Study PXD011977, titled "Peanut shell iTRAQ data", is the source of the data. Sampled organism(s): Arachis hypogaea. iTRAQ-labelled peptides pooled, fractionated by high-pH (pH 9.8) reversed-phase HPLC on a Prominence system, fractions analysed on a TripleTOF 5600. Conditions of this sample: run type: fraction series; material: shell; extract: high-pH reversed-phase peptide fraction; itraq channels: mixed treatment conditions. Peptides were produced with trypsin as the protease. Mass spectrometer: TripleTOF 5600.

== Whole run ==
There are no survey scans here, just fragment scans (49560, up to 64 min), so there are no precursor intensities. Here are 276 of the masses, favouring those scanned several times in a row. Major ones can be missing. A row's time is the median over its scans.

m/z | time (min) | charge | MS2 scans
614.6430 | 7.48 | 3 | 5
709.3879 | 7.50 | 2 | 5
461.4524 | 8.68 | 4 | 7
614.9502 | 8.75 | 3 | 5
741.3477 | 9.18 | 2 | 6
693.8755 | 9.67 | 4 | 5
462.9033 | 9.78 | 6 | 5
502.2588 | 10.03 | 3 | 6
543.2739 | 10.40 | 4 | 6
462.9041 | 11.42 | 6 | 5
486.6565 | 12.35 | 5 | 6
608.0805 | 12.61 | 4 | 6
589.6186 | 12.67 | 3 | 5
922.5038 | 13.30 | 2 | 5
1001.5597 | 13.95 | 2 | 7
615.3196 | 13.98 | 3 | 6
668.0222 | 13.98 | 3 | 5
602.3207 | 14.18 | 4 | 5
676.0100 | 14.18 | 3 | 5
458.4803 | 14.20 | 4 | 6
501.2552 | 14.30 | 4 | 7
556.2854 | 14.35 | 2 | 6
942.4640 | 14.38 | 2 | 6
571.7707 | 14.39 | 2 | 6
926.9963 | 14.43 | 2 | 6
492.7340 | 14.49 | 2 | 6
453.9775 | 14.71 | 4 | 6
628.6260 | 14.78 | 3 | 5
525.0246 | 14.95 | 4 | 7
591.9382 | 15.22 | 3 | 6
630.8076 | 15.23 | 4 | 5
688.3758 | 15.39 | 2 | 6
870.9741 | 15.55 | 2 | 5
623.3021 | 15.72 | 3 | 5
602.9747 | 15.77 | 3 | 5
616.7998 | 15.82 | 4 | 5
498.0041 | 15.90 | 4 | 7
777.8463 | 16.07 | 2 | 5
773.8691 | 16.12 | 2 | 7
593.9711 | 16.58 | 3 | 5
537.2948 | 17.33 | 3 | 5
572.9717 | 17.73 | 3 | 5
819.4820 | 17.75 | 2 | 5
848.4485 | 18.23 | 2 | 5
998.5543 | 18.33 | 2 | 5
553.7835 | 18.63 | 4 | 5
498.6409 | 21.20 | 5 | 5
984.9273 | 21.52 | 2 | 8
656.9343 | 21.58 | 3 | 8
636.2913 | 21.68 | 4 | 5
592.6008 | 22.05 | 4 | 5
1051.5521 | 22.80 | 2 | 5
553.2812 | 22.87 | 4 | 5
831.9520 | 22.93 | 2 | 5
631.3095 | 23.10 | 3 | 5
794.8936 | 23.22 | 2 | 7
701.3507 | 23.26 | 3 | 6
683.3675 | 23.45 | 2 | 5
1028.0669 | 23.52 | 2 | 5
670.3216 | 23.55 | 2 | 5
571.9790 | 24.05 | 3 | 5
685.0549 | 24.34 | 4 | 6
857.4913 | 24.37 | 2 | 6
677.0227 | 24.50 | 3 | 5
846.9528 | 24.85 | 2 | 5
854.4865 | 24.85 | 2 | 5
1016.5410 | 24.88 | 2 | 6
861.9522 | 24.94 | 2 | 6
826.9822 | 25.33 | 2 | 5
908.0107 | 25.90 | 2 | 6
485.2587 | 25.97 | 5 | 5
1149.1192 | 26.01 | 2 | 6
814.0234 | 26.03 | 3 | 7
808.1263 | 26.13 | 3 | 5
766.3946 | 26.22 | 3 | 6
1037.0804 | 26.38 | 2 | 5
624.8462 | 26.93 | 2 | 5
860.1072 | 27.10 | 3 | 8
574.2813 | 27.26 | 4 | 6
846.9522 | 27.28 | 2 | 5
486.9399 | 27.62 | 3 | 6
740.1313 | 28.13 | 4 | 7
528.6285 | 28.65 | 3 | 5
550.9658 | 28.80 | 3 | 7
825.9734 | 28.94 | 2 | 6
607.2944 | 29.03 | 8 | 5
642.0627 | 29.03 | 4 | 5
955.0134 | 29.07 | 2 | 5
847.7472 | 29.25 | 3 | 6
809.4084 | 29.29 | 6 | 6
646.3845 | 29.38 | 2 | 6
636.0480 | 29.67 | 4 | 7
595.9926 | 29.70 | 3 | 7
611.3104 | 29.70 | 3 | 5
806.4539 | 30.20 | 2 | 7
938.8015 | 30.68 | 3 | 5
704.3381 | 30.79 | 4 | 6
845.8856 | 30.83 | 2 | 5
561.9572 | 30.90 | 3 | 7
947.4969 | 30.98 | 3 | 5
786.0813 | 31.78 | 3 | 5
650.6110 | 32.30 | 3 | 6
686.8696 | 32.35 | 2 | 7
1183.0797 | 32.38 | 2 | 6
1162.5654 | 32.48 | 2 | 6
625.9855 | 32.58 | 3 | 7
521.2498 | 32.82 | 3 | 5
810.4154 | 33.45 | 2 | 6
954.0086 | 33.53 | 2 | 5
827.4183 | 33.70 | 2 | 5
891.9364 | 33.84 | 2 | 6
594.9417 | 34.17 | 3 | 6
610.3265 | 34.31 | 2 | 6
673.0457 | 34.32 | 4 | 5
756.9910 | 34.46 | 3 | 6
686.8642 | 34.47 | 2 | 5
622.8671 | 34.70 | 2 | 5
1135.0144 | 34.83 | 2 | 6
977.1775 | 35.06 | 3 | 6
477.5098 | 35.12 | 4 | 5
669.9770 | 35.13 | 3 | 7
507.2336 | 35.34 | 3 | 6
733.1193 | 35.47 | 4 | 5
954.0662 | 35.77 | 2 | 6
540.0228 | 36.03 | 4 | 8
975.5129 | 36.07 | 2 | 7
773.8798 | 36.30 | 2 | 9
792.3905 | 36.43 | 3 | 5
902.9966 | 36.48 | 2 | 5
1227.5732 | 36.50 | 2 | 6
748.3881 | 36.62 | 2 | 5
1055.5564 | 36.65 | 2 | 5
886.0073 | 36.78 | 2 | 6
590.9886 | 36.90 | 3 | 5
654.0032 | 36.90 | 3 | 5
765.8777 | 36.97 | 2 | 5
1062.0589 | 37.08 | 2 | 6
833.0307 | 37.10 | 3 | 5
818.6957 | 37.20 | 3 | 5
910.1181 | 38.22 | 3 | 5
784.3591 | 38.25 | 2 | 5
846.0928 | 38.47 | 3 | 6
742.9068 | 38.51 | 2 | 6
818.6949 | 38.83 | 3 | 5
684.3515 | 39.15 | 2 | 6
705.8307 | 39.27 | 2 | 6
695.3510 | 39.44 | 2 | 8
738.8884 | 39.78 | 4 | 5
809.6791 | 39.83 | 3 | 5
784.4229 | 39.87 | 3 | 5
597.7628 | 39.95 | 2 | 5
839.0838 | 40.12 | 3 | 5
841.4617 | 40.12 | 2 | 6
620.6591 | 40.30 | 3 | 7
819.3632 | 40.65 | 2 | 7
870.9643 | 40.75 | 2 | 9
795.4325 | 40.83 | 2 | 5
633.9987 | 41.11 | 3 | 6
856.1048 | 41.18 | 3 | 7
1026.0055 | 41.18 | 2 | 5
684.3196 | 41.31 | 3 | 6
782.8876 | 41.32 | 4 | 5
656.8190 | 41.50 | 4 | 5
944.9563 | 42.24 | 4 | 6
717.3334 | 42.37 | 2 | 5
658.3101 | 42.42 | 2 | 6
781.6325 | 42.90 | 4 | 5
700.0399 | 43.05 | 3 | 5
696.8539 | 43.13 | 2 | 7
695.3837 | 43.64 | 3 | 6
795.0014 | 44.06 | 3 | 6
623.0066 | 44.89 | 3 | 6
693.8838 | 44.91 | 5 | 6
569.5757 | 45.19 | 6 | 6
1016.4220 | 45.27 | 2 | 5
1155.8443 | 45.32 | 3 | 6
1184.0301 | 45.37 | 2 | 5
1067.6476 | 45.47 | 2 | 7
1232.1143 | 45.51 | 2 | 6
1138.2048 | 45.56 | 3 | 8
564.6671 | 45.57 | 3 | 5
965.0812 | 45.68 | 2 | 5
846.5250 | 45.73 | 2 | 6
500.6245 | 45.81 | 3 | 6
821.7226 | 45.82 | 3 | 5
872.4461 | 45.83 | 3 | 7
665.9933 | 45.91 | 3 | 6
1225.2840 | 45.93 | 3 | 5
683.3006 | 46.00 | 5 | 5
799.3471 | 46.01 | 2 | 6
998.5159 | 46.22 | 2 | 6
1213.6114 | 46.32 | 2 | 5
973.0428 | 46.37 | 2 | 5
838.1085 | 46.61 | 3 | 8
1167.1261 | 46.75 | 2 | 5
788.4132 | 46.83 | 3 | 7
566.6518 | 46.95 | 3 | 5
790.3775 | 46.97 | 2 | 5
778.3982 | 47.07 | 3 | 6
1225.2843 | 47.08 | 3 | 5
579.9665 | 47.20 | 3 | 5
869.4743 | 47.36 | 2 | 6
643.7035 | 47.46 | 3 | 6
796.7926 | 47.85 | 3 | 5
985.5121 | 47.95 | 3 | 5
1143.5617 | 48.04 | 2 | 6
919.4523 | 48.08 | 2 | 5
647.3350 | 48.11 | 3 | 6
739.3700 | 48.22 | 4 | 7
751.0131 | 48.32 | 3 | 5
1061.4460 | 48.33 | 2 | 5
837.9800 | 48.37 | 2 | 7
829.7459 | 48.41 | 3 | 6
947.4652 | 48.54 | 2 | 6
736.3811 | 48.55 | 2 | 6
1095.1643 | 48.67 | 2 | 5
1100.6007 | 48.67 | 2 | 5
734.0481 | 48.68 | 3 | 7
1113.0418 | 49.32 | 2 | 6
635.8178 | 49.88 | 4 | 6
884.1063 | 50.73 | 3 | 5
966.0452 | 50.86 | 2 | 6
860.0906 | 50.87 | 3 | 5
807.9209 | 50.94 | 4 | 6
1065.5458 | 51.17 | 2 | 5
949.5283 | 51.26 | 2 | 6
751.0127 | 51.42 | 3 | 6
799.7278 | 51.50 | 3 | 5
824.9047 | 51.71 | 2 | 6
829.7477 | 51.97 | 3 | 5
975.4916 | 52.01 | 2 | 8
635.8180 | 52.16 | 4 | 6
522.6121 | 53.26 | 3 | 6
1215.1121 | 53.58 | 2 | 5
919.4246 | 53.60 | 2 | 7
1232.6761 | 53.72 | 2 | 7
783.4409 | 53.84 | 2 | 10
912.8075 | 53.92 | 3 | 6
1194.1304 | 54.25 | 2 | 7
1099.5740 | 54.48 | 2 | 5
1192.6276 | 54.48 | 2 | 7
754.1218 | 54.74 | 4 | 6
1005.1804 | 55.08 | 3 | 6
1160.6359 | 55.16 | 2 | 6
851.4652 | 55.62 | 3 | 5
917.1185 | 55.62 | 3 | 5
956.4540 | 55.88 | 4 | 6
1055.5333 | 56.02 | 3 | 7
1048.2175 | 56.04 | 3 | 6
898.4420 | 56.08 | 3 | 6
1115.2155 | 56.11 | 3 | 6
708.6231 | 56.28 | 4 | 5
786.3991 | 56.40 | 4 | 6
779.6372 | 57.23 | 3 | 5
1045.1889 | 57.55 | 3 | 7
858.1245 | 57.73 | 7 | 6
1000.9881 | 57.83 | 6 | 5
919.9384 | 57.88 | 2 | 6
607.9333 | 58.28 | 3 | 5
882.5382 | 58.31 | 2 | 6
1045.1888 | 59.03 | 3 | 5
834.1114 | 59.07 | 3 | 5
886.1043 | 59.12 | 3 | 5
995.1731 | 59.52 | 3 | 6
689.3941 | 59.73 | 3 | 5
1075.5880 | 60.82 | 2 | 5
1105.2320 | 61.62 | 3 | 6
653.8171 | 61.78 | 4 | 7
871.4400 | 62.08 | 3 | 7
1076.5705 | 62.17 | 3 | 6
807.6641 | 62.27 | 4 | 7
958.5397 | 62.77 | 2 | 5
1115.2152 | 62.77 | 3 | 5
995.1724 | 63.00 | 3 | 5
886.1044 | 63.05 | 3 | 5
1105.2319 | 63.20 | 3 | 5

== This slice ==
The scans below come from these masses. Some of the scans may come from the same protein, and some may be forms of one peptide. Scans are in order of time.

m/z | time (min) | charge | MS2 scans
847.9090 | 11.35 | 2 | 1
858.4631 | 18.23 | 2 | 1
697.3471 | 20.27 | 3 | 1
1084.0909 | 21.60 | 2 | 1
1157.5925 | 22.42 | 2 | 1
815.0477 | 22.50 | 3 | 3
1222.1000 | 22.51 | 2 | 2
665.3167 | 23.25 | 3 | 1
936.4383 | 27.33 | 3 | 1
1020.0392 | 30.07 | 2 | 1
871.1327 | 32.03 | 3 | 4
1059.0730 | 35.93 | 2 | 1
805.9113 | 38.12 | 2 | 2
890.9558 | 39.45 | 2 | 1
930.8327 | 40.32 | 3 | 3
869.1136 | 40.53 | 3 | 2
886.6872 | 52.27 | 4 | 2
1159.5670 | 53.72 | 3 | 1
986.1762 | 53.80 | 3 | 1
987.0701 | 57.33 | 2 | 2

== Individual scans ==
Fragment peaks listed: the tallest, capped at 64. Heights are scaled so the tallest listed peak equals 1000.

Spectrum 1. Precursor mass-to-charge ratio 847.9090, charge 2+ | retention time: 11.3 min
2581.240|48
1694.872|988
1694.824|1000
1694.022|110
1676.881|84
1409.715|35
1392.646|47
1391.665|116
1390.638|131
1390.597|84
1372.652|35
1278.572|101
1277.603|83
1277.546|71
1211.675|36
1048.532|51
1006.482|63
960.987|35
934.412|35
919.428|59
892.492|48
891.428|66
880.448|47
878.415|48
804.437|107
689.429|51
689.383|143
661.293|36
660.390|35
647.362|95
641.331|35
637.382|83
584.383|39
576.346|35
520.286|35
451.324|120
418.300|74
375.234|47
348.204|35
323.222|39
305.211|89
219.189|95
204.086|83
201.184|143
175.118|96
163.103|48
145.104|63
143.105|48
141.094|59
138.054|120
Interpretation: (+304.21)-INDEDDNTVSIR (99%)
Source protein: K Homology domain-containing protein (Ahy_B03g061881, A0A444ZSE7)
Fragment matches: y1+ 175.118, y3+ 375.234, y6+ 689.383, y7+ 804.437, y8+ 919.428, y9+ 1048.532, y11+ 1277.546, b1+ 418.300, b3+ 647.362, b5+ 891.428, b6+ 1006.482, b10-NH3+ 1390.638, precursor+ 1694.824, tag ion 305.211

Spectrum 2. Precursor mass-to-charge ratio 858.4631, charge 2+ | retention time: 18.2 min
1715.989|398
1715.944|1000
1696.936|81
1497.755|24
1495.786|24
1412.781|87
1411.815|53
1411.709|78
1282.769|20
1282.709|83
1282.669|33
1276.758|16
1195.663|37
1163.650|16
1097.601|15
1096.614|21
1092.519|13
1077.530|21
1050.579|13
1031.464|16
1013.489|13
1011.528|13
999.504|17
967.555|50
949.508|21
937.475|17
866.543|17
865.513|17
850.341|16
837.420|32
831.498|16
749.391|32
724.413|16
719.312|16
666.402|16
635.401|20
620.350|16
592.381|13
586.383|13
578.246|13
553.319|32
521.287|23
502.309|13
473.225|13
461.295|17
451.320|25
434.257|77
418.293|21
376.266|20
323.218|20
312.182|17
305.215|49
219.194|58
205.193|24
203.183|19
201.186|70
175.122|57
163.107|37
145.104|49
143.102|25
Interpretation: (+304.21)-ESVETSLLLQHR (99%)
Source protein: Diphosphomevalonate decarboxylase (DS421_19g670930, A0A6B9VGZ8)
Fragment matches: y1+ 175.122, y2+ 312.182, y4+ 553.319, y5+ 666.402, y7+ 866.543, y8+ 967.555, y9+ 1096.614, y10+ 1195.663, y11+ 1282.709, b1+ 434.257, b2+ 521.287, b3+ 620.350, b4+ 749.391, b6+ 937.475, b7+ 1050.579, b8+ 1163.650, b9+ 1276.758, a3+ 592.381, precursor+ 1715.944, tag ion 305.215, y9+ M+1 1097.601

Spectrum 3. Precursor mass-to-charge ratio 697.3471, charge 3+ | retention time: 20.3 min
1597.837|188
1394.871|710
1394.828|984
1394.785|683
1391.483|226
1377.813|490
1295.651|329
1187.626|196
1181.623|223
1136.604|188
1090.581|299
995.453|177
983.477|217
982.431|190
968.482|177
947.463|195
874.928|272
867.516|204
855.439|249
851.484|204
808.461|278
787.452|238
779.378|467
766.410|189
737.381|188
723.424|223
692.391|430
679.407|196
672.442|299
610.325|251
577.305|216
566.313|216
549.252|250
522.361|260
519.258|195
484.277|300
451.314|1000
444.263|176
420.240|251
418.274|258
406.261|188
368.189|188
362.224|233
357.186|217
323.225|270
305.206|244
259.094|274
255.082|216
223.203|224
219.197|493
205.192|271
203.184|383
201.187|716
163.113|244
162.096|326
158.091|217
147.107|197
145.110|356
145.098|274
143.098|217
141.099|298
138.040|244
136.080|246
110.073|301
Interpretation: no confident match

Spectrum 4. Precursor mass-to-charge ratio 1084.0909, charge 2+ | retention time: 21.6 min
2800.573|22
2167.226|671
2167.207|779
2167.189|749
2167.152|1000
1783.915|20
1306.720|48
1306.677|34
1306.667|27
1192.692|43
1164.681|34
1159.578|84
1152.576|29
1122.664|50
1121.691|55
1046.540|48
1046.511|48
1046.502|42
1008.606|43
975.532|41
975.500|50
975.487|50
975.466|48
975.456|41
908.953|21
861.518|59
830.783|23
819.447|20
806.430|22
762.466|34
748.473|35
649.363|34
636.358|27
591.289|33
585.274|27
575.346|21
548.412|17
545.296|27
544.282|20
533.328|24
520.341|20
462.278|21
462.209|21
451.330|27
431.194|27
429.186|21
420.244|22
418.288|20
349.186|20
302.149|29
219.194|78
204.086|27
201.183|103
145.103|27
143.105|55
Interpretation: (+304.21)-KSEIVFIAPTGEEISSR (85%)
Source protein: MBD domain-containing protein (Ahy_A07g037392, A0A445CIM7)
Fragment matches: y3+ 349.186, y4+ 462.278, y5+ 591.289, y9+ 975.466, y10+ 1046.511, y11+ 1159.578, y12+ 1306.667, b2+ 520.341, b3+ 649.363, b4+ 762.466, b5+ 861.518, b6+ 1008.606, b7+ 1121.691, b8+ 1192.692, y8-NH3++ 431.194, precursor+ 2167.189

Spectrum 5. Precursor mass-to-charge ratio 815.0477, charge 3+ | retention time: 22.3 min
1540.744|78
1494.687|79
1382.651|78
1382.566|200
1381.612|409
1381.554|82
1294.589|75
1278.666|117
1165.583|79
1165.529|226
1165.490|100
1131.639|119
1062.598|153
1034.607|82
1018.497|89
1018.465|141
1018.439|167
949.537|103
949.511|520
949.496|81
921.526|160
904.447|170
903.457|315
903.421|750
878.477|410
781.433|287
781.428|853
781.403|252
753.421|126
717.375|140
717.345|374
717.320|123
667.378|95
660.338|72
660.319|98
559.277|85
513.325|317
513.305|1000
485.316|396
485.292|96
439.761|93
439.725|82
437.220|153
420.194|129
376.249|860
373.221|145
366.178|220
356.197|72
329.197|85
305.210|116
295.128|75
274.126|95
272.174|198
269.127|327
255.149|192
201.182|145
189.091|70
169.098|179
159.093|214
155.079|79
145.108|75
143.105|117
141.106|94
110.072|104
Interpretation: (+304.21)-AHPGNPAISEFDWGTGETPR (99%)
Source protein: MBD domain-containing protein (Ahy_A07g037392, A0A445CIM7)
Fragment matches: y2+ 272.174, y3+ 373.221, y5+ 559.277, y6+ 660.338, y7+ 717.345, y8+ 903.421, y9+ 1018.465, y10+ 1165.529, y11+ 1294.589, y12+ 1381.612, y13+ 1494.687, b1+ 376.249, b2+ 513.305, b4+ 667.378, b5+ 781.428, b6+ 878.477, b7+ 949.511, b8+ 1062.598, b10+ 1278.666, b12+ 1540.744, y2-NH3+ 255.149, y3-NH3+ 356.197, b9-H2O+ 1131.639, a2+ 485.316, a5+ 753.421, a7+ 921.526, a8+ 1034.607, PG internal 155.079, PA internal 169.098, PGN internal 269.127, PGNP internal 366.178, PGNPA internal 437.220, Imm-H 110.072, Imm-W 159.093, tag ion 305.210

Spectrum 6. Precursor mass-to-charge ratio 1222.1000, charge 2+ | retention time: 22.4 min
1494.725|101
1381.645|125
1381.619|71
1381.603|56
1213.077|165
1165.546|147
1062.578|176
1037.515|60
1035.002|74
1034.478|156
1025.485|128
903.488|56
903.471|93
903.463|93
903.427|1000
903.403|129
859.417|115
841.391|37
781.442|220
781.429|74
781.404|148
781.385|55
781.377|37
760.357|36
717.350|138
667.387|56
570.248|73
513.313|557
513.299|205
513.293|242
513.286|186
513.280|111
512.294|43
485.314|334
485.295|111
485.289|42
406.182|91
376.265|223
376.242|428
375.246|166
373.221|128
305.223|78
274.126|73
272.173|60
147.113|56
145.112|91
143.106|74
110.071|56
Same neutral mass as scan 5, in a different charge state and at about the same time. Recurring here: that scan's b5+, b8+, y2+, y3+, y7+, y8+, y10+ and y12+.
Interpretation: (+304.21)-AHPGNPAISEFDWGTGETPR (99%)
Source protein: MBD domain-containing protein (Ahy_A07g037392, A0A445CIM7)
Fragment matches: y2+ 272.173, y3+ 373.221, y7+ 717.350, y8+ 903.427, y10+ 1165.546, y12+ 1381.603, y13+ 1494.725, y19++ 1034.478, b1+ 376.242, b2+ 513.313, b4+ 667.387, b5+ 781.429, b8+ 1062.578, y19-H2O++ 1025.485, a2+ 485.314, precursor-H2O++ 1213.077, HPGN internal 406.182, Imm-H 110.071

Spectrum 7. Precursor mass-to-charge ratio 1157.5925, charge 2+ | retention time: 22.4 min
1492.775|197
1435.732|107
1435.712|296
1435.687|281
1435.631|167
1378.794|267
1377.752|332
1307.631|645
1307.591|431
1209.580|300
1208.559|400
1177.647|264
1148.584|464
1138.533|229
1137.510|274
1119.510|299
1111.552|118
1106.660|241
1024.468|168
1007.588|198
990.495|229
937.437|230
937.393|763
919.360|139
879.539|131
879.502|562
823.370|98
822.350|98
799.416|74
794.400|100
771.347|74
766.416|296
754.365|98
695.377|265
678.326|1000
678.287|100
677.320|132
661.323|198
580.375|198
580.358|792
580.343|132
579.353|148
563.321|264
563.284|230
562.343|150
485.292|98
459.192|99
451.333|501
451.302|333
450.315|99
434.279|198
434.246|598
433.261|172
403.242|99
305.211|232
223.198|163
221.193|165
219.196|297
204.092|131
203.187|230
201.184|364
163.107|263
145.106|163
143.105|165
Interpretation: (+304.21)-EEDGSDSLAVQLADEK(+304.21) (99%)
Source protein: Diphosphomevalonate decarboxylase (DS421_19g670930, A0A6B9VGZ8)
Fragment matches: y1+ 451.333, y2+ 580.358, y3+ 695.377, y4+ 766.416, y5+ 879.502, y6+ 1007.588, y7+ 1106.660, y8+ 1177.647, y10+ 1377.752, y11+ 1492.775, b1+ 434.246, b2+ 563.284, b3+ 678.326, b5+ 822.350, b6+ 937.393, b7+ 1024.468, b8+ 1137.510, b9+ 1208.559, b10+ 1307.631, b11+ 1435.687, y1-NH3+ 434.279, y2-H2O+ 562.343, y2-NH3+ 563.321, y6-NH3+ 990.495, y8-H2O++ 580.343, b6-H2O+ 919.360, b8-H2O+ 1119.510, precursor-H2O++ 1148.584, tag ion 305.211, b8+ M+1 1138.533, b9+ M+1 1209.580

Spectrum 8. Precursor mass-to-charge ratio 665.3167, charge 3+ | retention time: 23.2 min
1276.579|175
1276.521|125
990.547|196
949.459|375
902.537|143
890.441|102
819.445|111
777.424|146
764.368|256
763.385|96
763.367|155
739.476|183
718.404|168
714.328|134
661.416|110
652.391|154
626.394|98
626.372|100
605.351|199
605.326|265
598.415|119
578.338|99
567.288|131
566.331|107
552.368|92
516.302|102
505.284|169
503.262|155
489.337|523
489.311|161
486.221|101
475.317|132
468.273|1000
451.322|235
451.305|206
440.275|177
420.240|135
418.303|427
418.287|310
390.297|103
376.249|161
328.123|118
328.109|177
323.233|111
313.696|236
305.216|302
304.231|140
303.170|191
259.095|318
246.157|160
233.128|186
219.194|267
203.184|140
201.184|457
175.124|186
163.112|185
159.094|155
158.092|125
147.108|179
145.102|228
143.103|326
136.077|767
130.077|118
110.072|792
Interpretation: (+304.21)-YHIPDDWPYQEAR (99%)
Source protein: Flap endonuclease 1 (DS421_19g650120, A0A6B9VA63)
Fragment matches: y1+ 175.124, y2+ 246.157, y4+ 503.262, y6+ 763.367, y7+ 949.459, y10+ 1276.579, b1+ 468.273, b2+ 605.326, b2++ 303.170, b3+ 718.404, y1-NH3+ 158.092, y4-NH3+ 486.221, a1+ 440.275, PDD internal 328.109, Imm-H 110.072, Imm-Y 136.077, Imm-W 159.094, tag ion 305.216

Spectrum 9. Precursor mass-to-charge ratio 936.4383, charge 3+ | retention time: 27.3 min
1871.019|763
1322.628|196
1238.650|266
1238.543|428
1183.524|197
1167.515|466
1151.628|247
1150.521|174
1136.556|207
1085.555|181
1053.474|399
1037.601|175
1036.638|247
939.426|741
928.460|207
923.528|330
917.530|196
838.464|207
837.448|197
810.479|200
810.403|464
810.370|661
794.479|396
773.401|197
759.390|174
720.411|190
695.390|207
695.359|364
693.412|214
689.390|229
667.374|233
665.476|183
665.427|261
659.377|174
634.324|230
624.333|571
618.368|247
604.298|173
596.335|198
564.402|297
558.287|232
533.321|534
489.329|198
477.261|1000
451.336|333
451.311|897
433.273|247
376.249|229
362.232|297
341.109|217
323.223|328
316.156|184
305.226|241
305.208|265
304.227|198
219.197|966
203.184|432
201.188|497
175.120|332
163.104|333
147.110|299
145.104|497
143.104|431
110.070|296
Interpretation: (+304.21)-GDFADENNATTESDIEETLK(+304.21) (99%)
Source protein: phosphoenolpyruvate carboxylase (Ahy_A03g014768, A0A445DYI0)
Fragment matches: y1+ 451.311, y2+ 564.402, y3+ 665.427, y4+ 794.479, y5+ 923.528, y6+ 1036.638, y7+ 1151.628, y8+ 1238.650, b1+ 362.232, b2+ 477.261, b3+ 624.333, b4+ 695.359, b5+ 810.403, b6+ 939.426, b7+ 1053.474, b8+ 1167.515, b9+ 1238.543, b8-NH3+ 1150.521, b10-NH3+ 1322.628, a3+ 596.335, a4+ 667.374, tag ion 305.208

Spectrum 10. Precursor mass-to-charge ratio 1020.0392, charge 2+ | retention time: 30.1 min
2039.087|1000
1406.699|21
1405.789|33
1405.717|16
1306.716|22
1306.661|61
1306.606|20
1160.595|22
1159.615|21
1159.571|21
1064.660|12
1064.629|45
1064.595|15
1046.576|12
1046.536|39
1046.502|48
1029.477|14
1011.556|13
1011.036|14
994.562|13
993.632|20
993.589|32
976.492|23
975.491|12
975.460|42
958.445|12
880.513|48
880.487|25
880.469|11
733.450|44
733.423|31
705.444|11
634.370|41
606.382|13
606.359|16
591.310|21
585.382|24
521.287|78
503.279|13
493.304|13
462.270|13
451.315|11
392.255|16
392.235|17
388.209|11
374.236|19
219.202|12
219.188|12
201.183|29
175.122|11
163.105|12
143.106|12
Against scan 4, this peptide measures about 128.10 Da lighter. Shared peaks include that scan's y4+, y9+, y10+ and y12+. Moved by the same mass: that scan's b2+ to 392.235 (b1+ here), b4+ to 634.370 (b3+ here), b6+ to 880.513 (b5+ here), b7+ to 993.589 (b6+ here).
Interpretation: (+304.21)-SEIVFIAPTGEEISSR (99%)
Source protein: MBD domain-containing protein (Ahy_A07g037392, A0A445CIM7)
Fragment matches: y1+ 175.122, y4+ 462.270, y5+ 591.310, y9+ 975.460, y10+ 1046.502, y11+ 1159.615, y12+ 1306.661, y13+ 1405.717, b1+ 392.235, b2+ 521.287, b3+ 634.370, b4+ 733.450, b5+ 880.513, b6+ 993.589, b7+ 1064.629, y9-NH3+ 958.445, y10-NH3+ 1029.477, b2-H2O+ 503.279, a2+ 493.304, a3+ 606.382, a4+ 705.444, precursor-H2O++ 1011.036, precursor-NH3++ 1011.556, precursor+ 2039.087, y13+ M+1 1406.699

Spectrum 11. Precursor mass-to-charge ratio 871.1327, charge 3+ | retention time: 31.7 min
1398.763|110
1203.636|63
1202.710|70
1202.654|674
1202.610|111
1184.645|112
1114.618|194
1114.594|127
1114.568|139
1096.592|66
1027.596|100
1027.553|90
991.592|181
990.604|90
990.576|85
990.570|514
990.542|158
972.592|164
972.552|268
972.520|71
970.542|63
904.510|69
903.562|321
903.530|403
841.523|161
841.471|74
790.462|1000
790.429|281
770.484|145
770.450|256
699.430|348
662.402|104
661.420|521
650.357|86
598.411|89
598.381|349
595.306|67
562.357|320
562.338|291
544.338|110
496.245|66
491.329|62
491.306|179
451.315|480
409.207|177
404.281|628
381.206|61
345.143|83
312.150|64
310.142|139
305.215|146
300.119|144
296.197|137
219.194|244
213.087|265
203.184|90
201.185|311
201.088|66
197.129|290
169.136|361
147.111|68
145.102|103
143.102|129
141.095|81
Interpretation: (+304.21)-VSAVEISPDPVVSGEAATFK(+304.21) (99%)
Source protein: MD-2-related lipid-recognition domain-containing protein (Ahy_A03g015757, A0A445E1E3)
Fragment matches: y1+ 451.315, y2+ 598.381, y3+ 699.430, y4+ 770.484, y5+ 841.523, y6+ 970.542, y7+ 1027.553, y8+ 1114.594, b1+ 404.281, b2+ 491.306, b3+ 562.357, b4+ 661.420, b5+ 790.462, b6+ 903.530, b7+ 990.576, b9+ 1202.654, b11+ 1398.763, y8-H2O+ 1096.592, b3-H2O+ 544.338, b7-H2O+ 972.552, b9-H2O+ 1184.645, PV-CO internal 169.136, PV internal 197.129, EA internal 201.088, PD internal 213.087, PVV internal 296.197, SPD internal 300.119, PDP internal 310.142, DPV internal 312.150, SGEA internal 345.143, PDPV internal 409.207, PDPVVS internal 595.306, tag ion 305.215

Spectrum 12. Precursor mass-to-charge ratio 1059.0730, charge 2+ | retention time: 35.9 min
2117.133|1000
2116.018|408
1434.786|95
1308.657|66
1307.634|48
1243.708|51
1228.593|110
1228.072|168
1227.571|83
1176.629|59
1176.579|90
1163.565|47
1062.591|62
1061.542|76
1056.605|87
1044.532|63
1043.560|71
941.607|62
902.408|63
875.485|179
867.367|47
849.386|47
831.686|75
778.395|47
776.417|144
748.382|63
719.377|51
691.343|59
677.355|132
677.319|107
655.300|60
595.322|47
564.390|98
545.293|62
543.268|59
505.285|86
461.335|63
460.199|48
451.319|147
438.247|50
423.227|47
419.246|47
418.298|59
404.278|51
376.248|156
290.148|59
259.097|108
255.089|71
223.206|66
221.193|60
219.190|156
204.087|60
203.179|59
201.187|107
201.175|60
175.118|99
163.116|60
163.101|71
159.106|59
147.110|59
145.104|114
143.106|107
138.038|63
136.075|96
Interpretation: (+304.21)-AEGDVVSVN(+0.98)MVFLK(+304.21) (98%)
Source protein: N-acyl-aliphatic-L-amino acid amidohydrolase (Ahy_A04g018980, A0A445DF26)
Fragment matches: y1+ 451.319, y2+ 564.390, y5+ 941.607, y6+ 1056.605, b1+ 376.248, b2+ 505.285, b4+ 677.355, b5+ 776.417, b6+ 875.485, b8+ 1061.542, b9+ 1176.629, b10+ 1307.634, b8-H2O+ 1043.560, b10+ M+1 1308.657

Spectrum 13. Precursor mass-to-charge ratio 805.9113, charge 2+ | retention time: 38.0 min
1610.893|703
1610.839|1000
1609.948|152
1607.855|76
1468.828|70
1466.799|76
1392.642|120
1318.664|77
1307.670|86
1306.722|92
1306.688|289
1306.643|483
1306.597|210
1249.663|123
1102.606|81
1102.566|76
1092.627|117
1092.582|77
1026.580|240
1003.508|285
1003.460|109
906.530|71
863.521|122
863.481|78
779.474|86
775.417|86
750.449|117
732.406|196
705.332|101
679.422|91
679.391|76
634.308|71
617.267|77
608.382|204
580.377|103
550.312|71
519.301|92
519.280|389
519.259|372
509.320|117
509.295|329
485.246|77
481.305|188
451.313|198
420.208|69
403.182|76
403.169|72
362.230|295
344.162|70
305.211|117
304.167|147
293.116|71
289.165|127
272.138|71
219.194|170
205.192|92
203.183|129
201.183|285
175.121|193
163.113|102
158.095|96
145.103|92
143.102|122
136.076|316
Interpretation: (+304.21)-GFVAQVADVMGGR (99%)
Source protein: Peptidyl-prolyl cis-trans isomerase (Ahy_A05g024539, A0A445D605)
Fragment matches: y1+ 175.121, y3+ 289.165, y4+ 420.208, y5+ 519.280, y6+ 634.308, y7+ 705.332, y10+ 1003.508, y11+ 1102.566, y12+ 1249.663, b1+ 362.230, b2+ 509.295, b3+ 608.382, b4+ 679.422, b6+ 906.530, b8+ 1092.582, y1-NH3+ 158.095, y3-NH3+ 272.138, y4-NH3+ 403.182, y6-NH3+ 617.267, y7-H2O++ 344.162, a2+ 481.305, a3+ 580.377, precursor+ 1610.893, DVMG internal 403.169, tag ion 305.211

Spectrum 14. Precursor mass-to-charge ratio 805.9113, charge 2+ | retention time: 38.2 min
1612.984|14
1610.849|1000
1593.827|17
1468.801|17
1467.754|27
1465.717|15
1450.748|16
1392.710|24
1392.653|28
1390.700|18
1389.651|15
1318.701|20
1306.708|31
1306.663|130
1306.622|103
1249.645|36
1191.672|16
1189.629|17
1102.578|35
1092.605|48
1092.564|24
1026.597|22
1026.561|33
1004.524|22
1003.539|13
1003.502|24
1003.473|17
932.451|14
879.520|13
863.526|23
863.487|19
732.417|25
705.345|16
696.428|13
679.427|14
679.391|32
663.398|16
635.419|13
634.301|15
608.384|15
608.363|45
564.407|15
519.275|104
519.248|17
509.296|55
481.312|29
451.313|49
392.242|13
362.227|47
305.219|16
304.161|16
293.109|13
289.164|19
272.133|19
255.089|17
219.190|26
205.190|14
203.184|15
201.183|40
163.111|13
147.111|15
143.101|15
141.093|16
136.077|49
Same precursor as scan 13 and at about the same time. Recurring here: scan 13's b8+, y3+, y5+, y6+, y7+, y10+, y11+ and y12+.
Interpretation: (+304.21)-GFVAQVADVMGGR (99%)
Source protein: Peptidyl-prolyl cis-trans isomerase (Ahy_A05g024539, A0A445D605)
Fragment matches: y3+ 289.164, y5+ 519.275, y6+ 634.301, y7+ 705.345, y9+ 932.451, y10+ 1003.502, y11+ 1102.578, y12+ 1249.645, b1+ 362.227, b2+ 509.296, b3+ 608.363, b4+ 679.391, b8+ 1092.605, b9+ 1191.672, y3-NH3+ 272.133, a2+ 481.312, precursor+ 1610.849, tag ion 305.219
Probable second peptide in the scan: (+304.21)-STGISLYYEMSDEALK(+304.21) (3+), giving y1+ 451.313, y2+ 564.407, b4+ 663.398, b6+ 863.526, y5+ 879.520, b9+ 1318.701

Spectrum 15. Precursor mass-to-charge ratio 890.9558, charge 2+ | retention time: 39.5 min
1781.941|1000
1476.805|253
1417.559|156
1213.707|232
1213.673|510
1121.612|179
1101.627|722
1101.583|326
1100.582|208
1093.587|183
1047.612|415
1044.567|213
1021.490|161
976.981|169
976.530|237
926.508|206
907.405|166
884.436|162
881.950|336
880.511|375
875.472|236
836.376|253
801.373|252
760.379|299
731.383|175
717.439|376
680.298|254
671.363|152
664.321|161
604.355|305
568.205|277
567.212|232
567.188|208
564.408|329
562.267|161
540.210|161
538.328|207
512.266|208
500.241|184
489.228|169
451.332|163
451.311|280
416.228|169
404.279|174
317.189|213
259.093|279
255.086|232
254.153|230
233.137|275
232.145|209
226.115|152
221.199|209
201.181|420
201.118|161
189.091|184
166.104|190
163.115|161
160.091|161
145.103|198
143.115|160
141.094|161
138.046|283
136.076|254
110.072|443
Interpretation: none found

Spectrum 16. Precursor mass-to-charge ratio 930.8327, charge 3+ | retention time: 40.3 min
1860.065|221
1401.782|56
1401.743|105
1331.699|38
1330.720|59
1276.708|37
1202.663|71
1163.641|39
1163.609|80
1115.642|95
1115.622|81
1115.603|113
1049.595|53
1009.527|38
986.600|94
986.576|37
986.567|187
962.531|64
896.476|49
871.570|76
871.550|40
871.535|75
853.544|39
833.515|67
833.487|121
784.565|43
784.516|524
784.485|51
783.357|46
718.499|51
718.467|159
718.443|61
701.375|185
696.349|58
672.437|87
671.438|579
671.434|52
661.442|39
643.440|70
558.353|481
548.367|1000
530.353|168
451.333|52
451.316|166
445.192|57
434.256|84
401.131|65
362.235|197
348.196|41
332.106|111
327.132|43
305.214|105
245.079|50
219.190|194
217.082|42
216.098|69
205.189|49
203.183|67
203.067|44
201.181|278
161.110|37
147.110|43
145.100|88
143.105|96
Interpretation: (+304.21)-GPVLLSDESQALLNSEN(+0.98)GLPK(+304.21) (99%)
Source protein: Diphosphomevalonate decarboxylase (DS421_19g670930, A0A6B9VGZ8)
Fragment matches: y1+ 451.316, y2+ 548.367, y3+ 661.442, y4+ 718.467, y5+ 833.515, y6+ 962.531, y7+ 1049.595, y8+ 1163.609, y9+ 1276.708, b1+ 362.235, b3+ 558.353, b4+ 671.438, b5+ 784.516, b6+ 871.550, b7+ 986.576, b8+ 1115.622, b9+ 1202.663, b10+ 1330.720, b11+ 1401.743, y3-H2O+ 643.440, b6-H2O+ 853.544, a3+ 530.353, SD internal 203.067, SQ internal 216.098, ES internal 217.082, DE internal 245.079, SDE internal 332.106, LSDE internal 445.192, tag ion 305.214, b4+ M+1 672.437

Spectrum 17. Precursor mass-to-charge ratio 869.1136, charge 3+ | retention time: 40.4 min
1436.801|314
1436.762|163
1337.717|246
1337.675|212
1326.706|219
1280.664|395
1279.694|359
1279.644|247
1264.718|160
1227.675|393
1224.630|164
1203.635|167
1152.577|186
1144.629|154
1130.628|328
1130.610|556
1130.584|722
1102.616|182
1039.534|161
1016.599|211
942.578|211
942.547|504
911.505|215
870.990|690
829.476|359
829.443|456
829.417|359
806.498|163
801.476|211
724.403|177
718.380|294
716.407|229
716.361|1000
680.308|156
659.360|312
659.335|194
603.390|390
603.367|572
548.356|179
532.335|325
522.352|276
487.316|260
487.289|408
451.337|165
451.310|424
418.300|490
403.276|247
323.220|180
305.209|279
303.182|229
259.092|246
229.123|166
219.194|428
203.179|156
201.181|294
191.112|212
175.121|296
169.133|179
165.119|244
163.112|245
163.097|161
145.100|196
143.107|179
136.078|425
Interpretation: (+304.21)-LNAPTTNNPVSSYLLGGDLQAR (99%)
Source protein: G3BP-like protein (Ahy_B09g098279, A0A444XQV4)
Fragment matches: y1+ 175.121, y4+ 487.289, y6+ 659.335, y7+ 716.361, y8+ 829.443, y9+ 942.547, y12+ 1279.644, b1+ 418.300, b2+ 532.335, b3+ 603.367, b5+ 801.476, b7+ 1016.599, b8+ 1130.610, b9+ 1227.675, b10+ 1326.706, y2-NH3+ 229.123, a8+ 1102.616, Imm-Y 136.078, tag ion 305.209

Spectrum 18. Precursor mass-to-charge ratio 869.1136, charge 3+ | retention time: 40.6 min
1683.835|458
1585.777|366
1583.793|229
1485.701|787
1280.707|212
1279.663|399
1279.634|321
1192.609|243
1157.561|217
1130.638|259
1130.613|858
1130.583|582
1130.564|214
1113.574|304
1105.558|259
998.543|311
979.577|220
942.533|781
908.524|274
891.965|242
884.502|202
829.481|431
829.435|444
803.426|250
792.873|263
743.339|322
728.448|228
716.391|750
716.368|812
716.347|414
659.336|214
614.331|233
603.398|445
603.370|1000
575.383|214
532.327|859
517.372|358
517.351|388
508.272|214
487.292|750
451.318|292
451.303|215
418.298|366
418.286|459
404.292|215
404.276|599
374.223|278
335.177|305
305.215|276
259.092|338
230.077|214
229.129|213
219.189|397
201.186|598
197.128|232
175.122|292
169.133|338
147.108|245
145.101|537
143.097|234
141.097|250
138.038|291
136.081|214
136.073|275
The same precursor as scan 17 and at about the same time. Recurring here: scan 17's b8+, y1+, y4+, y6+, y7+, y8+, y9+ and y12+.
Interpretation: (+304.21)-LNAPTTNNPVSSYLLGGDLQAR (99%)
Source protein: G3BP-like protein (Ahy_B09g098279, A0A444XQV4)
Fragment matches: y1+ 175.122, y3+ 374.223, y4+ 487.292, y6+ 659.336, y7+ 716.368, y8+ 829.435, y9+ 942.533, y10+ 1105.558, y11+ 1192.609, y12+ 1279.663, b1+ 418.298, b2+ 532.327, b3+ 603.370, b8+ 1130.613, y2-NH3+ 229.129, b6-H2O+ 884.502, b7-H2O+ 998.543, b8-NH3+ 1113.574, a3+ 575.383, GGD internal 230.077, Imm-Y 136.073, tag ion 305.215

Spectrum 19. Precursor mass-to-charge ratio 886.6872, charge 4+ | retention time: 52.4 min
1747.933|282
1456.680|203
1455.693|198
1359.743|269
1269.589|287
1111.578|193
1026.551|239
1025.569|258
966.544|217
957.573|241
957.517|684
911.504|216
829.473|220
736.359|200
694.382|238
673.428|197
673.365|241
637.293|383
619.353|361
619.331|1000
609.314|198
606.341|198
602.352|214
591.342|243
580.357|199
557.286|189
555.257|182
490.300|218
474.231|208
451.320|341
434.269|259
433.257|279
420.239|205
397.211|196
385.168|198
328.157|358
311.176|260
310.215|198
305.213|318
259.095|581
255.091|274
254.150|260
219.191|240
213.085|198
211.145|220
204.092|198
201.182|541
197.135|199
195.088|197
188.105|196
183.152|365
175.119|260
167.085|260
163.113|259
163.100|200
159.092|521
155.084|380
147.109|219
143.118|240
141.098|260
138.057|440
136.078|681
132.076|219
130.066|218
Interpretation: (+304.21)-QGEPLQPGVGYYVWPLWEDNGGLTLGHTR (90%)
Source protein: Uncharacterized protein (Ahy_A05g023646, A0A445D4P4)
Fragment matches: y1+ 175.119, y9+ 911.504, y10+ 1025.569, y12+ 1269.589, y13+ 1455.693, b1+ 433.257, b2+ 490.300, b3+ 619.331, b5+ 829.473, b6+ 957.517, b8+ 1111.578, a3+ 591.342, PGV internal 254.150, PGVG internal 311.176, GEPL internal 397.211, PGVGY internal 474.231, PGVGYY internal 637.293, Imm-Y 136.078, Imm-W 159.092, tag ion 305.213, y13+ M+1 1456.680

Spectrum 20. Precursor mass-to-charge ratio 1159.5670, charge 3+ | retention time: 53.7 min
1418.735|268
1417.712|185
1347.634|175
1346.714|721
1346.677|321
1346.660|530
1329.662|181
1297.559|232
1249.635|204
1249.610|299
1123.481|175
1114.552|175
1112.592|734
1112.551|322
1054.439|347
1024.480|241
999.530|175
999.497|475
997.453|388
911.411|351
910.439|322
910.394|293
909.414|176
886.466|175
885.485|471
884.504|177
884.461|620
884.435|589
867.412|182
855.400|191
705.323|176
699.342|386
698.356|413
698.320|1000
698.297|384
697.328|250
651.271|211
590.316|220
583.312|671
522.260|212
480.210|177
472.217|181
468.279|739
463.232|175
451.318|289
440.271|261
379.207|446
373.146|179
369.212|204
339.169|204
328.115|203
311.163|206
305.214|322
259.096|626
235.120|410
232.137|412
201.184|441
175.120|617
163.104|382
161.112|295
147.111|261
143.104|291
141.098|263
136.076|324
Interpretation: (+304.21)-YDDPDSGSSSFSILLGNAPHLDGTYAIFGR (99%)
Source protein: Peptidyl-prolyl cis-trans isomerase (Ahy_A05g024539, A0A445D605)
Fragment matches: y1+ 175.120, y2+ 232.137, y3+ 379.207, y8+ 884.461, y9+ 999.497, y10+ 1112.592, y11+ 1249.635, y12+ 1346.677, y13+ 1417.712, b1+ 468.279, b2+ 583.312, b3+ 698.320, b5+ 910.394, b6+ 997.453, b7+ 1054.439, y8-NH3+ 867.412, y12-NH3+ 1329.662, y19-NH3++ 999.530, b8-H2O+ 1123.481, b10-H2O+ 1297.559, a1+ 440.271, PH internal 235.120, DDP internal 328.115, PHLD internal 463.232, Imm-Y 136.076, tag ion 305.214, y13+ M+1 1418.735

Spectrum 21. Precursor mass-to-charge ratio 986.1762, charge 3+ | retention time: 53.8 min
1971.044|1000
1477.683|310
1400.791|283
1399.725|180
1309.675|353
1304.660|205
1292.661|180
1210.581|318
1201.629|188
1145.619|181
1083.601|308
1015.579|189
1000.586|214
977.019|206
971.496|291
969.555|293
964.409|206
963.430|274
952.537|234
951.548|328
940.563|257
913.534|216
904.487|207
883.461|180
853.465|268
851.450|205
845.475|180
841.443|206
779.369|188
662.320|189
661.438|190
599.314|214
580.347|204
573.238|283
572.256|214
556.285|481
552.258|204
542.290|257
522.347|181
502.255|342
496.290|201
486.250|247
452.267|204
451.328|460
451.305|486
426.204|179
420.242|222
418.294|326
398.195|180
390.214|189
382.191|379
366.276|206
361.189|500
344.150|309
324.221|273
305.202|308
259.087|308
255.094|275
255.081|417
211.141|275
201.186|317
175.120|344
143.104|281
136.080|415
Interpretation: RANVDPSLVEEVFFGNVISANVGQAPAR (90%)
Source protein: Acetoacetyl-coenzyme A thiolase (ACAT, A0A0R4UZT6)
Fragment matches: y1+ 175.120, y5+ 542.290, y6+ 599.314, y9+ 883.461, y11+ 1083.601, b5+ 556.285, b8+ 853.465, b9+ 952.537, b11+ 1210.581, b12+ 1309.675, y8-NH3++ 398.195, b12-NH3+ 1292.661

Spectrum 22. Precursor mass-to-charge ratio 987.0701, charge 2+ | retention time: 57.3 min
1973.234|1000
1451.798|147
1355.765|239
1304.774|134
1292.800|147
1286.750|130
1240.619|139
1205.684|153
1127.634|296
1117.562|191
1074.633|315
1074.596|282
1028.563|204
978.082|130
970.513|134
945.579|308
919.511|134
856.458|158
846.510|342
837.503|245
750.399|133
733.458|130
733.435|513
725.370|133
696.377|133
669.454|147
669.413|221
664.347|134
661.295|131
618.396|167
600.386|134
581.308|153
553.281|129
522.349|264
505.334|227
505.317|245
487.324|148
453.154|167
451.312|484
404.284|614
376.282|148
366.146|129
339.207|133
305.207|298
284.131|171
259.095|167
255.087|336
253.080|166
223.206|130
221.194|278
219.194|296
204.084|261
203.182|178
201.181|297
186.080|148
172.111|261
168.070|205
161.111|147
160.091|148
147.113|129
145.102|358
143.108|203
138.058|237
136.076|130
Interpretation: (+304.21)-VTLDLVEMVFAK(+304.21) (70%); or (+304.21)-VTIDLVEMVFAK(+304.21) (30%)
Source protein: phosphoenolpyruvate carboxylase (Ahy_A03g014768, A0A445DYI0)
Fragment matches under the best match: y1+ 451.312, y2+ 522.349, y3+ 669.413, y6+ 1028.563, y7+ 1127.634, y9+ 1355.765, b1+ 404.284, b2+ 505.334, b3+ 618.396, b4+ 733.435, b5+ 846.510, b6+ 945.579, b7+ 1074.633, b8+ 1205.684, b9+ 1304.774, b10+ 1451.798, b2-H2O+ 487.324, b3-H2O+ 600.386, b9-H2O+ 1286.750, a1+ 376.282, precursor-H2O++ 978.082, tag ion 305.207

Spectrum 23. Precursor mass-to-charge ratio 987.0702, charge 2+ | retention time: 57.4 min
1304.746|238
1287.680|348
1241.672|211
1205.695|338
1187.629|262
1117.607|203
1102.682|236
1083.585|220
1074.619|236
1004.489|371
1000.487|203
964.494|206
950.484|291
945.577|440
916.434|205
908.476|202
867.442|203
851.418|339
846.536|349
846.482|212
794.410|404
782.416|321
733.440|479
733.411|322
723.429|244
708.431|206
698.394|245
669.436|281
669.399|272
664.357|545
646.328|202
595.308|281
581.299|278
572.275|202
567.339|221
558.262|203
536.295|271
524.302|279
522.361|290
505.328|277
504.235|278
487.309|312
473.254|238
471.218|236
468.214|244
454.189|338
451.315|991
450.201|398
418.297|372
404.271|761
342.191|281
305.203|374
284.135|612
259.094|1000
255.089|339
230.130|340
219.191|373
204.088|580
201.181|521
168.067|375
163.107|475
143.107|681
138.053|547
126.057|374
Interpretation: (+304.21)-VTLDLVEMVFAK(+304.21) (70%); or (+304.21)-VTIDLVEMVFAK(+304.21) (30%)
Source protein: phosphoenolpyruvate carboxylase (Ahy_A03g014768, A0A445DYI0)
Fragment matches under the best match: y1+ 451.315, y2+ 522.361, y3+ 669.436, b1+ 404.271, b2+ 505.328, b4+ 733.440, b5+ 846.536, b6+ 945.577, b7+ 1074.619, b8+ 1205.695, b9+ 1304.746, y9-H2O++ 669.399, b2-H2O+ 487.309, b8-H2O+ 1187.629

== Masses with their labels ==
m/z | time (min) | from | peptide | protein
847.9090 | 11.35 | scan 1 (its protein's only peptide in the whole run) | (+304.21)-INDEDDNTVSIR | K Homology domain-containing protein (A0A444ZSE7) (rests on one peptide)
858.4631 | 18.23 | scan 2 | (+304.21)-ESVETSLLLQHR | Diphosphomevalonate decarboxylase (A0A6B9VGZ8)
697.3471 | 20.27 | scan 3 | unknown | -
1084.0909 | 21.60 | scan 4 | (+304.21)-KSEIVFIAPTGEEISSR | MBD domain-containing protein (A0A445CIM7)
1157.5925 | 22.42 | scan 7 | (+304.21)-EEDGSDSLAVQLADEK(+304.21) | Diphosphomevalonate decarboxylase (A0A6B9VGZ8)
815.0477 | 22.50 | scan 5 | (+304.21)-AHPGNPAISEFDWGTGETPR | MBD domain-containing protein (A0A445CIM7)
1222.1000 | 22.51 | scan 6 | (+304.21)-AHPGNPAISEFDWGTGETPR | MBD domain-containing protein (A0A445CIM7)
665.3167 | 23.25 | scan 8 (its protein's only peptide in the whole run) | (+304.21)-YHIPDDWPYQEAR | Flap endonuclease 1 (A0A6B9VA63) (rests on one peptide)
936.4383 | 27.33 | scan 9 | (+304.21)-GDFADENNATTESDIEETLK(+304.21) | phosphoenolpyruvate carboxylase (A0A445DYI0)
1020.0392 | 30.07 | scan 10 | (+304.21)-SEIVFIAPTGEEISSR | MBD domain-containing protein (A0A445CIM7)
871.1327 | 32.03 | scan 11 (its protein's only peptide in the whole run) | (+304.21)-VSAVEISPDPVVSGEAATFK(+304.21) | MD-2-related lipid-recognition domain-containing protein (A0A445E1E3) (rests on one peptide)
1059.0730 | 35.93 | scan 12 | (+304.21)-AEGDVVSVN(+0.98)MVFLK(+304.21) | N-acyl-aliphatic-L-amino acid amidohydrolase (A0A445DF26)
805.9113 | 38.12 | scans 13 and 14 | (+304.21)-GFVAQVADVMGGR | Peptidyl-prolyl cis-trans isomerase (A0A445D605)
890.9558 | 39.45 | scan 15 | unknown | -
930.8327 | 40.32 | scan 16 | (+304.21)-GPVLLSDESQALLNSEN(+0.98)GLPK(+304.21) | Diphosphomevalonate decarboxylase (A0A6B9VGZ8)
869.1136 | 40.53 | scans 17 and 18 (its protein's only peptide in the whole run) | (+304.21)-LNAPTTNNPVSSYLLGGDLQAR | G3BP-like protein (A0A444XQV4) (rests on one peptide)
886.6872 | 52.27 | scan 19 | (+304.21)-QGEPLQPGVGYYVWPLWEDNGGLTLGHTR | Uncharacterized protein (A0A445D4P4)
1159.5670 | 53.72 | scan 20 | (+304.21)-YDDPDSGSSSFSILLGNAPHLDGTYAIFGR | Peptidyl-prolyl cis-trans isomerase (A0A445D605)
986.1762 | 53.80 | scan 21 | RANVDPSLVEEVFFGNVISANVGQAPAR | ACAT
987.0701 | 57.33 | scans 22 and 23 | (+304.21)-VTLDLVEMVFAK(+304.21) (I or L uncertain) | phosphoenolpyruvate carboxylase (A0A445DYI0)

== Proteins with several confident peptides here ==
- Scans 2, 7 and 16: 3 peptides of Diphosphomevalonate decarboxylase (DS421_19g670930, A0A6B9VGZ8). These scans cover residues 182-197, 224-235 and 400-420 of its 420 residues.
- Scans 4, 5, 6 and 10: 3 peptides of MBD domain-containing protein (Ahy_A07g037392, A0A445CIM7). These scans cover residues 98-114 and 123-142 of its 352 residues.
- Scans 9, 22 and 23: 2 peptides of phosphoenolpyruvate carboxylase (Ahy_A03g014768, A0A445DYI0). These scans cover residues 123-142 and 829-840 of its 976 residues.
- Scans 13, 14 and 20: 2 peptides of Peptidyl-prolyl cis-trans isomerase (Ahy_A05g024539, A0A445D605). These scans cover residues 79-91 and 126-155 of its 226 residues.